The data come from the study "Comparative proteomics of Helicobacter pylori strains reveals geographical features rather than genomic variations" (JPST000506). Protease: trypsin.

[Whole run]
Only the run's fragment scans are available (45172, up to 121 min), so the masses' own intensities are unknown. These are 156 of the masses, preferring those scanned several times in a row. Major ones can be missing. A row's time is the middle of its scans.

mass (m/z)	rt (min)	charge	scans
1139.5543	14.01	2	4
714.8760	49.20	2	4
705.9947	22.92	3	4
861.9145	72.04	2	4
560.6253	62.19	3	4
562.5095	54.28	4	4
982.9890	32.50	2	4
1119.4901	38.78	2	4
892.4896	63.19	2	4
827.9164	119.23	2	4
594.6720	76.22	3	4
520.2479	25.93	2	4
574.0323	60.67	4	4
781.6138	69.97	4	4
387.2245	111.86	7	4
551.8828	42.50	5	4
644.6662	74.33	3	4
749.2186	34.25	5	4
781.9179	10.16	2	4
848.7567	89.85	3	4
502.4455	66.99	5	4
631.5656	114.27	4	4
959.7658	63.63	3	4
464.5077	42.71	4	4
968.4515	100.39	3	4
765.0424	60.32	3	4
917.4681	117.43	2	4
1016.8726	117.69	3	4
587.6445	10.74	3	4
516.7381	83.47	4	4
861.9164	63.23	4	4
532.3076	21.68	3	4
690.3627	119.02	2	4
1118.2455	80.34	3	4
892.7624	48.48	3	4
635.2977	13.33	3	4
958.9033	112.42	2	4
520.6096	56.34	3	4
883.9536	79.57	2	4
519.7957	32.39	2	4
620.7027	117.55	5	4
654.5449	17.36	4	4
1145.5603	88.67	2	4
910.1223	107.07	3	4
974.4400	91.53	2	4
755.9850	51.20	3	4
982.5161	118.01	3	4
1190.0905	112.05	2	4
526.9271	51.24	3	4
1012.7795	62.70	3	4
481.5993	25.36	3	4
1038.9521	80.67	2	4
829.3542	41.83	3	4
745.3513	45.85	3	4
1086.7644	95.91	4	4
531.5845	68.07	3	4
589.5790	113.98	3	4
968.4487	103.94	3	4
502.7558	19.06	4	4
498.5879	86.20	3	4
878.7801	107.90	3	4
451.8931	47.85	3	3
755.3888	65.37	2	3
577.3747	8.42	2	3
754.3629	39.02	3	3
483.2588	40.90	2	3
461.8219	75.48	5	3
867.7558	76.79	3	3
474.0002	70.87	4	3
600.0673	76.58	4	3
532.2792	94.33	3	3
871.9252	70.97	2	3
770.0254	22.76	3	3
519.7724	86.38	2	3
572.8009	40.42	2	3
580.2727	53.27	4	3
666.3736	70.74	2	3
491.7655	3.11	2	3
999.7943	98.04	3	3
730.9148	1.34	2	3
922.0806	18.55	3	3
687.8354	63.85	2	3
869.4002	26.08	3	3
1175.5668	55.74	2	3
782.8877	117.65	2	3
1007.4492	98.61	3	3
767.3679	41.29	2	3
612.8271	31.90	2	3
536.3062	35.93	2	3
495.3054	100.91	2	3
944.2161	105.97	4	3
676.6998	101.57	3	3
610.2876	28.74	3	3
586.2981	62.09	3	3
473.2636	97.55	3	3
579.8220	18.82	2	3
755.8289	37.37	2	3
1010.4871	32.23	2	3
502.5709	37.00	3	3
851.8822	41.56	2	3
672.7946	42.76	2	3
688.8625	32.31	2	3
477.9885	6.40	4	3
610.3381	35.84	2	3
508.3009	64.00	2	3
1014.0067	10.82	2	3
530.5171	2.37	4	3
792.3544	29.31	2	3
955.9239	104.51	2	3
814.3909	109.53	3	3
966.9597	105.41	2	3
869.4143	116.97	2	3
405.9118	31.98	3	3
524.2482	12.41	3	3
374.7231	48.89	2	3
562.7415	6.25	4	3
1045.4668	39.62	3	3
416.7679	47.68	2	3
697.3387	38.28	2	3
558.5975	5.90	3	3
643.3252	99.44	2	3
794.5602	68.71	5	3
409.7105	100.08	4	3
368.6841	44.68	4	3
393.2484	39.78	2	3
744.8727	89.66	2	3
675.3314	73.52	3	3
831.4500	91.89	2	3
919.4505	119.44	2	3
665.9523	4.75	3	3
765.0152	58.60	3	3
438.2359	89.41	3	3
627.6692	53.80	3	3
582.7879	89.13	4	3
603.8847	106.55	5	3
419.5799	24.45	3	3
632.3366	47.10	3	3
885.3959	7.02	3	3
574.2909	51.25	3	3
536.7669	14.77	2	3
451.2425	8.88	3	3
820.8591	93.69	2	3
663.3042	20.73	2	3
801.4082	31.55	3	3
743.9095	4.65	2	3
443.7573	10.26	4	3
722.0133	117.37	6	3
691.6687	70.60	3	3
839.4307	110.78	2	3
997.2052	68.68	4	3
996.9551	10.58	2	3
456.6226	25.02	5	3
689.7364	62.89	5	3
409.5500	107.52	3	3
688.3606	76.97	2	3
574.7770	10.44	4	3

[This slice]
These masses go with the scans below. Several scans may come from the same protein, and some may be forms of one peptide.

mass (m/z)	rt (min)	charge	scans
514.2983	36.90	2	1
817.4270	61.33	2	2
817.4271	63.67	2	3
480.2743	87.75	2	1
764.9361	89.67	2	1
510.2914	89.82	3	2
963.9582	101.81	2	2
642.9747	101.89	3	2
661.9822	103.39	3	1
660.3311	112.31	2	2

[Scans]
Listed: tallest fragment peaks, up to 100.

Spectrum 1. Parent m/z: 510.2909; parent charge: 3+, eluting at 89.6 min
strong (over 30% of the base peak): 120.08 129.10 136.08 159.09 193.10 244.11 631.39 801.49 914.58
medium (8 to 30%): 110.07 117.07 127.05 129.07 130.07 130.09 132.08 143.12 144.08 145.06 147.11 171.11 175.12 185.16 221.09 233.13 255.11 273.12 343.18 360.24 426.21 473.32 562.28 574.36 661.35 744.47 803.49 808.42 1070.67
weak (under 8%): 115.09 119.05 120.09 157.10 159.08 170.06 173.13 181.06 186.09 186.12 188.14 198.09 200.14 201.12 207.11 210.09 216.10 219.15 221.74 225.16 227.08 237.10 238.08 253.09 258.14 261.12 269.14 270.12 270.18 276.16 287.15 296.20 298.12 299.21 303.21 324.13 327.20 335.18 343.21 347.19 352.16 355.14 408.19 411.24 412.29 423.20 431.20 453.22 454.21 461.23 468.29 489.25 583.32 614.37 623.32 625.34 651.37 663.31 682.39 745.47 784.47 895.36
Assignments: 175.12 = y1; 303.21 = y2; 360.24 = y3; 473.32 = y4; 574.36 = y5; 631.39 = y6; 744.47 = y7; 801.49 = y8; 914.58 = y9; 1070.67 = y11; 145.06 = b2; 273.12 = b3; 343.21 = y3-NH3; 784.47 = y8-NH3; 127.05 = b2-H2O; 255.11 = b3-H2O; 117.07 = a2; 270.18 = internal GVI; 299.21 = internal IGK; 327.20 = internal GVIG; 343.18 = internal WGV; 159.09 = W immonium
Candidate: GSQWGVIGLGTIGKR
Probability correct: 99%
Runners-up: -
Protein: D-2-hydroxyacid dehydrogenase (F7218_01880, A0A7K1NYY7)

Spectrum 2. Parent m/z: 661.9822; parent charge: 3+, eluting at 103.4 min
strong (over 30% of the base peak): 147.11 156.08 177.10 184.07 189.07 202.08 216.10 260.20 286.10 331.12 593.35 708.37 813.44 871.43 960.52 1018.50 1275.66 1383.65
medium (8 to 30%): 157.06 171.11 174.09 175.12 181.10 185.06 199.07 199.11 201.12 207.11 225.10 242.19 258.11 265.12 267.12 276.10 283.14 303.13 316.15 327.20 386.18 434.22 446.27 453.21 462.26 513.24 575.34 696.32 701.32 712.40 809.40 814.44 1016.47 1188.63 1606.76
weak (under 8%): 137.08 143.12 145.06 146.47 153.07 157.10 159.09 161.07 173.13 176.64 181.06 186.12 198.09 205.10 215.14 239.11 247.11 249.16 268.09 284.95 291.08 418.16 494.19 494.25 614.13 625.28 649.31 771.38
Assignments: 147.11 = y1; 260.20 = y2; 462.26 = y4; 575.34 = y5; 712.40 = y6; 813.44 = y7; 960.52 = y8; 1188.63 = y10; 1275.66 = y11; 145.06 = b1; 202.08 = b2; 331.12 = b3; 494.19 = b4; 242.19 = y2-H2O; 184.07 = b2-H2O; 174.09 = a2; 303.13 = a3; 386.18 = internal FTH; 453.21 = internal HISD
Candidate: [+57.0215]-SGEYSQSDLFTHISDIK
Probability correct: 45%
Runners-up: [+57.0215]-SGEYSQSDIFTHISDIK [45%]
The I/L forms fit the peaks equally well.
Protein: D-2-hydroxyacid dehydrogenase (F7218_01880, A0A7K1NYY7)

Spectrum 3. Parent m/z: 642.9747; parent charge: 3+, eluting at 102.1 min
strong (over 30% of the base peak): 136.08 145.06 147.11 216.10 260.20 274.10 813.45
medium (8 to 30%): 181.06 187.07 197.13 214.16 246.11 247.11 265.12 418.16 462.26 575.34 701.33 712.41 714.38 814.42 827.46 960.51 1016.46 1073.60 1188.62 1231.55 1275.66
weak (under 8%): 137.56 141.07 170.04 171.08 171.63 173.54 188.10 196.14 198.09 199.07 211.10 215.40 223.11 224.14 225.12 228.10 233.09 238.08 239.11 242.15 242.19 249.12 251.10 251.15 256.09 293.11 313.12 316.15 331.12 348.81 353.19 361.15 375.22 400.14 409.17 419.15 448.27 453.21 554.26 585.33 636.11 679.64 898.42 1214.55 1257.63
Assignments: 147.11 = y1; 260.20 = y2; 375.22 = y3; 462.26 = y4; 575.34 = y5; 813.45 = y7; 960.51 = y8; 1073.60 = y9; 1188.62 = y10; 1275.66 = y11; 145.06 = b2; 274.10 = b3; 242.19 = y2-H2O; 256.09 = b3-H2O; 419.15 = b4-H2O; 246.11 = a3; 187.07 = internal GE; 188.10 = internal SQ-CO; 198.09 = internal SQ-H2O; 216.10 = internal SQ; 223.11 = internal YS-CO; 233.09 = internal YS-H2O; 239.11 = internal TH; 249.12 = internal FT; 251.10 = internal YS; 251.15 = internal HI; 265.12 = internal EY-CO; 293.11 = internal EY; 313.12 = internal QSD-H2O; 316.15 = internal SDL; 331.12 = internal QSD; 418.16 = internal SQSD; 453.21 = internal HISD; 136.08 = Y immonium
Candidate: SGEYSQSDLFTHISDIK
Probability correct: 50%
Runners-up: SGEYSQSDIFTHISDIK [50%]
The I/L forms fit the peaks equally well.
Protein: D-2-hydroxyacid dehydrogenase (F7218_01880, A0A7K1NYY7)

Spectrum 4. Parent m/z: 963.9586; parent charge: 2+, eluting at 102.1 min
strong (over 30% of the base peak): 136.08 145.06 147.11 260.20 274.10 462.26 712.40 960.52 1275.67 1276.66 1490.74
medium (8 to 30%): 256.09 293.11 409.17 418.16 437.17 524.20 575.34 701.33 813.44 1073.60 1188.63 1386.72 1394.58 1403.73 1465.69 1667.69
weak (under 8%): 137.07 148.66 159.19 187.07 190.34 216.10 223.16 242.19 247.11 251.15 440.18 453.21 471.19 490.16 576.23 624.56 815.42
Assignments: 147.11 = y1; 260.20 = y2; 462.26 = y4; 575.34 = y5; 712.40 = y6; 813.44 = y7; 960.52 = y8; 1073.60 = y9; 1188.63 = y10; 1275.67 = y11; 1403.73 = y12; 1490.74 = y13; 145.06 = b2; 274.10 = b3; 437.17 = b4; 524.20 = b5; 242.19 = y2-H2O; 256.09 = b3-H2O; 409.17 = a4; 187.07 = internal GE; 216.10 = internal SQ; 223.16 = internal HI-CO; 251.15 = internal HI; 293.11 = internal EY; 418.16 = internal SQSD; 453.21 = internal HISD; 136.08 = Y immonium
Candidate: SGEYSQSDLFTHISDIK
Probability correct: 50%
Runners-up: SGEYSQSDIFTHISDIK [50%]
The I/L forms fit the peaks equally well.
Protein: D-2-hydroxyacid dehydrogenase (F7218_01880, A0A7K1NYY7)

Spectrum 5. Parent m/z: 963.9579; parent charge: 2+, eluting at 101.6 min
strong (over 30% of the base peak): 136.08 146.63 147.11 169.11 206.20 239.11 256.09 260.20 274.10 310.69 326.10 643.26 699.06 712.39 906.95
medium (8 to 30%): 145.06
Assignments: 147.11 = y1; 260.20 = y2; 712.39 = y6; 145.06 = b2; 274.10 = b3; 256.09 = b3-H2O; 239.11 = internal TH; 136.08 = Y immonium
Candidate: SGEYSQSDLFTHISDIK
Probability correct: 45%
Runners-up: SGEYSQSDIFTHISDIK [45%]
The I/L forms fit the peaks equally well.
Protein: D-2-hydroxyacid dehydrogenase (F7218_01880, A0A7K1NYY7)

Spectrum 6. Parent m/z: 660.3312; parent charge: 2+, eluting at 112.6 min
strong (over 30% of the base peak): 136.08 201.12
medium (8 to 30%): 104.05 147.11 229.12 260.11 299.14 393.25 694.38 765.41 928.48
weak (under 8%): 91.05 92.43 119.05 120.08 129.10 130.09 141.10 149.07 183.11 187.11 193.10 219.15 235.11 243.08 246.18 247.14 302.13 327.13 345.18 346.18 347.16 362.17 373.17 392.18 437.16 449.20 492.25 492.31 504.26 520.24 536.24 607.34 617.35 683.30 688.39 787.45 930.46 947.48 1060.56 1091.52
Assignments: 147.11 = y1; 246.18 = y2; 393.25 = y3; 492.31 = y4; 607.34 = y5; 694.38 = y6; 765.41 = y7; 928.48 = y8; 229.12 = b2; 392.18 = b3; 129.10 = y1-H2O; 130.09 = y1-NH3; 201.12 = a2; 219.15 = internal VF-CO; 235.11 = internal YA; 247.14 = internal VF; 299.14 = internal YY-CO; 302.13 = internal SDV; 327.13 = internal YY; 362.17 = internal DVF; 373.17 = internal ASDV; 437.16 = internal YASD; 449.20 = internal SDVF; 120.08 = F immonium; 136.08 = Y immonium
Candidate: DLYYASDVFVK
Probability correct: 99%
Runners-up: -
Protein: D-2-hydroxyacid dehydrogenase (F7218_01880, A0A7K1NYY7)
Likely also present: MQLC[+57.0215]VALDLEK/2 at m/z 660.34, with 260.11 = b2; 504.26 = y4; 617.35 = y5; 688.39 = y6; 787.45 = y7

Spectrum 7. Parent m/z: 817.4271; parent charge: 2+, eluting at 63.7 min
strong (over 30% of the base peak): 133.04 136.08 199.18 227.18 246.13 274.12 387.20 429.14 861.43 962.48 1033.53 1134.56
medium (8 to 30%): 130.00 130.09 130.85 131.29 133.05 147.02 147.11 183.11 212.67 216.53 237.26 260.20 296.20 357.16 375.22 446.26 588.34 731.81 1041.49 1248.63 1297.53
Assignments: 147.11 = y1; 260.20 = y2; 375.22 = y3; 588.34 = y5; 861.43 = y8; 962.48 = y9; 1033.53 = y10; 1134.56 = y11; 227.18 = b2; 387.20 = b3; 130.09 = y1-NH3; 199.18 = a2; 246.13 = internal IC[+57.0215]-CO; 274.12 = internal IC[+57.0215]; 133.04 = C(cam) immonium
Candidate: LIC[+57.0215]ITATGTDNVDIK
Probability correct: 99%
Runners-up: -
Protein: D-2-hydroxyacid dehydrogenase (F7218_01880, A0A7K1NYY7)

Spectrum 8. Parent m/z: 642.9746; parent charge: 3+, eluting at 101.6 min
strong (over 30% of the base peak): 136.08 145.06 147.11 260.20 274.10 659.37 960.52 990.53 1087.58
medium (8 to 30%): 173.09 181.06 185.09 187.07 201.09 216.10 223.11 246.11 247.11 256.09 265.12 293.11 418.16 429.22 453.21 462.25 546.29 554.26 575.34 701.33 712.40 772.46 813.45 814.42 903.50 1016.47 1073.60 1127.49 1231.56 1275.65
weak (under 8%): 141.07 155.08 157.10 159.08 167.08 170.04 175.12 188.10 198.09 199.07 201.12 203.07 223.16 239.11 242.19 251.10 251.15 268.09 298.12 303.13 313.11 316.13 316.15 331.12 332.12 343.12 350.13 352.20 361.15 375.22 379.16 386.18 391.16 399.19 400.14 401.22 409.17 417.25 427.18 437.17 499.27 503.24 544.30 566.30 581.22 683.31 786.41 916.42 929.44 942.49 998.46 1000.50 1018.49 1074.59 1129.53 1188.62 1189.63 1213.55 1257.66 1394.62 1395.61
Assignments: 147.11 = y1; 260.20 = y2; 375.22 = y3; 462.25 = y4; 575.34 = y5; 712.40 = y6; 813.45 = y7; 960.52 = y8; 1073.60 = y9; 1188.62 = y10; 1275.65 = y11; 145.06 = b2; 274.10 = b3; 437.17 = b4; 242.19 = y2-H2O; 942.49 = y8-H2O; 256.09 = b3-H2O; 246.11 = a3; 409.17 = a4; 159.08 = internal GE-CO; 187.07 = internal GE; 188.10 = internal SQ-CO; 198.09 = internal SQ-H2O; 201.12 = internal IS; 203.07 = internal SD; 216.10 = internal SQ; 223.11 = internal YS-CO; 223.16 = internal HI-CO; 239.11 = internal TH; 251.10 = internal YS; 251.15 = internal HI; 265.12 = internal EY-CO; 293.11 = internal EY; 303.13 = internal SQS; 313.11 = internal QSD-H2O; 316.15 = internal SDL; 331.12 = internal QSD; 332.12 = internal GEY-H2O; 350.13 = internal GEY; 352.20 = internal THI; 361.15 = internal YSQ-H2O; 379.16 = internal YSQ; 386.18 = internal FTH; 418.16 = internal SQSD; 453.21 = internal HISD; 499.27 = internal LFTH; 136.08 = Y immonium; 1189.63 = y10 isotope
Candidate: SGEYSQSDLFTHISDIK
Probability correct: 50%
Runners-up: SGEYSQSDIFTHISDIK [50%]
The I/L forms fit the peaks equally well.
Protein: D-2-hydroxyacid dehydrogenase (F7218_01880, A0A7K1NYY7)

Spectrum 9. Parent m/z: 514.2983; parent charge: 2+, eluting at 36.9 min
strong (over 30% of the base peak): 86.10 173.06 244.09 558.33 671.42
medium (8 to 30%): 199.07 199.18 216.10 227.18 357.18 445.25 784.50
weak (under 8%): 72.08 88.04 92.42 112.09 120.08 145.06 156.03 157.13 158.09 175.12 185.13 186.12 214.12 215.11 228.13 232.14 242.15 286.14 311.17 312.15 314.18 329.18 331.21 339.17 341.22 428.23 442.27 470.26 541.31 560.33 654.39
Assignments: 175.12 = y1; 232.14 = y2; 331.21 = y3; 445.25 = y4; 558.33 = y5; 671.42 = y6; 784.50 = y7; 173.06 = b2; 244.09 = b3; 357.18 = b4; 470.26 = b5; 158.09 = y1-NH3; 215.11 = y2-NH3; 314.18 = y3-NH3; 428.23 = y4-NH3; 541.31 = y5-NH3; 654.39 = y6-NH3; 339.17 = b4-H2O; 88.04 = a1; 145.06 = a2; 216.10 = a3; 329.18 = a4; 442.27 = a5; 157.13 = internal AI-CO; 185.13 = internal AI; 186.12 = internal NV-CO; 199.18 = internal IL-CO; 214.12 = internal NV; 227.18 = internal IL; 228.13 = internal IN; 242.15 = internal GAI; 341.22 = internal LIN; 72.08 = V immonium; 86.10 = L/I immonium; 112.09 = R-NH3 immonium
Candidate: DGAILINVGR
Probability correct: 99%
Runners-up: -
Protein: D-2-hydroxyacid dehydrogenase (F7218_01880, A0A7K1NYY7)

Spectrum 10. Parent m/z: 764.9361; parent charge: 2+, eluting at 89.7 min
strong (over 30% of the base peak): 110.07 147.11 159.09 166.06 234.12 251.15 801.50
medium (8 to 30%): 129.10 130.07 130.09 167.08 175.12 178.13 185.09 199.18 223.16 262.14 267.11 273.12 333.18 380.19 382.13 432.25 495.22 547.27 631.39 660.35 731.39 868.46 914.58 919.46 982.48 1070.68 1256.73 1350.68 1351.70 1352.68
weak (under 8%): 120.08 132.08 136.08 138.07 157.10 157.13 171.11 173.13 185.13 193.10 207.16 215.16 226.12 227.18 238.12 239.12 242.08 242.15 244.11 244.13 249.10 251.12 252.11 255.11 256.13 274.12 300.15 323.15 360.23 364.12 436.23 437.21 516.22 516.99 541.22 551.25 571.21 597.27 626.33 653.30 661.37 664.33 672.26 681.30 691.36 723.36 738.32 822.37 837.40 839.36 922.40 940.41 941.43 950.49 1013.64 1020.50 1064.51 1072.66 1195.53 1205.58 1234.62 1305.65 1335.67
The same neutral mass as scan 1, in a different charge state and at about the same time. Shared peaks include that scan's b3, y1, y3, y6, y8, y9 and y11.
Assignments: 175.12 = y1; 360.23 = y3; 631.39 = y6; 801.50 = y8; 914.58 = y9; 1013.64 = y10; 1070.68 = y11; 1256.73 = y12; 273.12 = b3; 516.22 = b5; 255.11 = b3-H2O; 597.27 = b6-H2O; 159.09 = W immonium
Candidate: GSQWGVIGLGTIGKR
Probability correct: 99%
Runners-up: -
Protein: D-2-hydroxyacid dehydrogenase (F7218_01880, A0A7K1NYY7)
Likely also present: IHEDWGTTPSAINHALDVADK/3 at m/z 764.04, with 147.11 = y1; 251.15 = b2; 262.14 = y2; 333.18 = y3; 380.19 = b3; 432.25 = y4; 495.22 = b4; 547.27 = y5; 681.30 = b5; 731.39 = y7; 738.32 = b6; 868.46 = y8; 940.41 = b8

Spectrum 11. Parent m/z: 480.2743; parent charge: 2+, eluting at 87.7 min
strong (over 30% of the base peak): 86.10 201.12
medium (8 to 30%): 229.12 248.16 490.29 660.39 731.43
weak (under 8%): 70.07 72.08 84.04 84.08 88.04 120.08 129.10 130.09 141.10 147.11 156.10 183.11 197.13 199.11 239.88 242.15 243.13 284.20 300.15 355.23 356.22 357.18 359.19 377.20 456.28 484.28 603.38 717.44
Assignments: 147.11 = y1; 248.16 = y2; 377.20 = y3; 490.29 = y4; 660.39 = y6; 731.43 = y7; 229.12 = b2; 300.15 = b3; 357.18 = b4; 129.10 = y1-H2O; 130.09 = y1-NH3; 359.19 = y3-H2O; 88.04 = a1; 201.12 = a2; 242.15 = internal LAG; 243.13 = internal LE; 284.20 = internal GIL; 355.23 = internal LAGI; 84.04 = E-H2O immonium; 84.08 = K-NH3 immonium; 86.10 = L/I immonium
Candidate: DLAGILETK
Probability correct: 99%
Runners-up: -
Protein: D-2-hydroxyacid dehydrogenase (F7218_01880, A0A7K1NYY7)

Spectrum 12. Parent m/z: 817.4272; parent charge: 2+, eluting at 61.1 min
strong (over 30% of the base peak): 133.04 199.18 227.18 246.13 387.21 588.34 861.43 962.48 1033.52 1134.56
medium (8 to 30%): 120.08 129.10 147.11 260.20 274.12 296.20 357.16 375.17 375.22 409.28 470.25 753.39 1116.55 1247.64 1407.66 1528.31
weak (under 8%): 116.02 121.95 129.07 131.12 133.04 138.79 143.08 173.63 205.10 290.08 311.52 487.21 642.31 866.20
The same precursor as scan 7, but 3 min earlier. Recurring here: that scan's y1, y2, y3, y5, y8, y9, y10 and y11.
Assignments: 147.11 = y1; 260.20 = y2; 375.22 = y3; 588.34 = y5; 861.43 = y8; 962.48 = y9; 1033.52 = y10; 1134.56 = y11; 1247.64 = y12; 1407.66 = y13; 227.18 = b2; 387.21 = b3; 129.10 = y1-H2O; 1116.55 = y11-H2O; 199.18 = a2; 246.13 = internal IC[+57.0215]-CO; 274.12 = internal IC[+57.0215]; 357.16 = internal C[+57.0215]IT-H2O; 375.17 = internal C[+57.0215]IT; 133.04 = C(cam) immonium
Candidate: LIC[+57.0215]ITATGTDNVDIK
Probability correct: 99%
Runners-up: -
Protein: D-2-hydroxyacid dehydrogenase (F7218_01880, A0A7K1NYY7)

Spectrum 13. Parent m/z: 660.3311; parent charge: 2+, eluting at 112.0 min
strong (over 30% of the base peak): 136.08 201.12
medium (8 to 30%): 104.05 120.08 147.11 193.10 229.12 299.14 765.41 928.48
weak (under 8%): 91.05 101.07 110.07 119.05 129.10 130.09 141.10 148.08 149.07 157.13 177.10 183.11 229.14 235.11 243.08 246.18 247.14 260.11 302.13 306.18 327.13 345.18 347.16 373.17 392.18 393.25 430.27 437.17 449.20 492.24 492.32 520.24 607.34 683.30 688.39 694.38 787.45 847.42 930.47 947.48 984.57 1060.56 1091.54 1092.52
Same precursor as scan 6. The peaks in common include that scan's y1, y2, y3, y4, y5, y6, y7 and y8.
Assignments: 147.11 = y1; 246.18 = y2; 393.25 = y3; 492.32 = y4; 607.34 = y5; 694.38 = y6; 765.41 = y7; 928.48 = y8; 1091.54 = y9; 229.12 = b2; 392.18 = b3; 129.10 = y1-H2O; 130.09 = y1-NH3; 201.12 = a2; 235.11 = internal YA; 247.14 = internal VF; 299.14 = internal YY-CO; 302.13 = internal SDV; 327.13 = internal YY; 373.17 = internal ASDV; 437.17 = internal YASD; 449.20 = internal SDVF; 120.08 = F immonium; 136.08 = Y immonium
Candidate: DLYYASDVFVK
Probability correct: 99%
Runners-up: -
Protein: D-2-hydroxyacid dehydrogenase (F7218_01880, A0A7K1NYY7)

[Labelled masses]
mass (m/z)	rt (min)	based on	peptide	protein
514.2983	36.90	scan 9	DGAILINVGR	D-2-hydroxyacid dehydrogenase (A0A7K1NYY7)
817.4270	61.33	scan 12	LIC[+57.0215]ITATGTDNVDIK	D-2-hydroxyacid dehydrogenase (A0A7K1NYY7)
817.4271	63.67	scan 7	LIC[+57.0215]ITATGTDNVDIK	D-2-hydroxyacid dehydrogenase (A0A7K1NYY7)
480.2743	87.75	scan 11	DLAGILETK	D-2-hydroxyacid dehydrogenase (A0A7K1NYY7)
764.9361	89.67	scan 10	GSQWGVIGLGTIGKR	D-2-hydroxyacid dehydrogenase (A0A7K1NYY7)
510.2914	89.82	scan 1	GSQWGVIGLGTIGKR	D-2-hydroxyacid dehydrogenase (A0A7K1NYY7)
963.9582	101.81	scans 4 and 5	SGEYSQSDLFTHISDIK (I or L uncertain)	D-2-hydroxyacid dehydrogenase (A0A7K1NYY7)
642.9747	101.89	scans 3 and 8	SGEYSQSDLFTHISDIK (I or L uncertain)	D-2-hydroxyacid dehydrogenase (A0A7K1NYY7)
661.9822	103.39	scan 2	[+57.0215]-SGEYSQSDLFTHISDIK (I or L uncertain)	D-2-hydroxyacid dehydrogenase (A0A7K1NYY7)
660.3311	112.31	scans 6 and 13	DLYYASDVFVK	D-2-hydroxyacid dehydrogenase (A0A7K1NYY7)

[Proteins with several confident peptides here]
- Scans 1, 2, 3, 4, 5, 6, 7, 8, 9, 10, 11, 12 and 13: 6 peptides of D-2-hydroxyacid dehydrogenase (F7218_01880, A0A7K1NYY7). These scans cover residues 70-84, 128-144, 150-164, 227-236 and 244-263 of its 314 residues.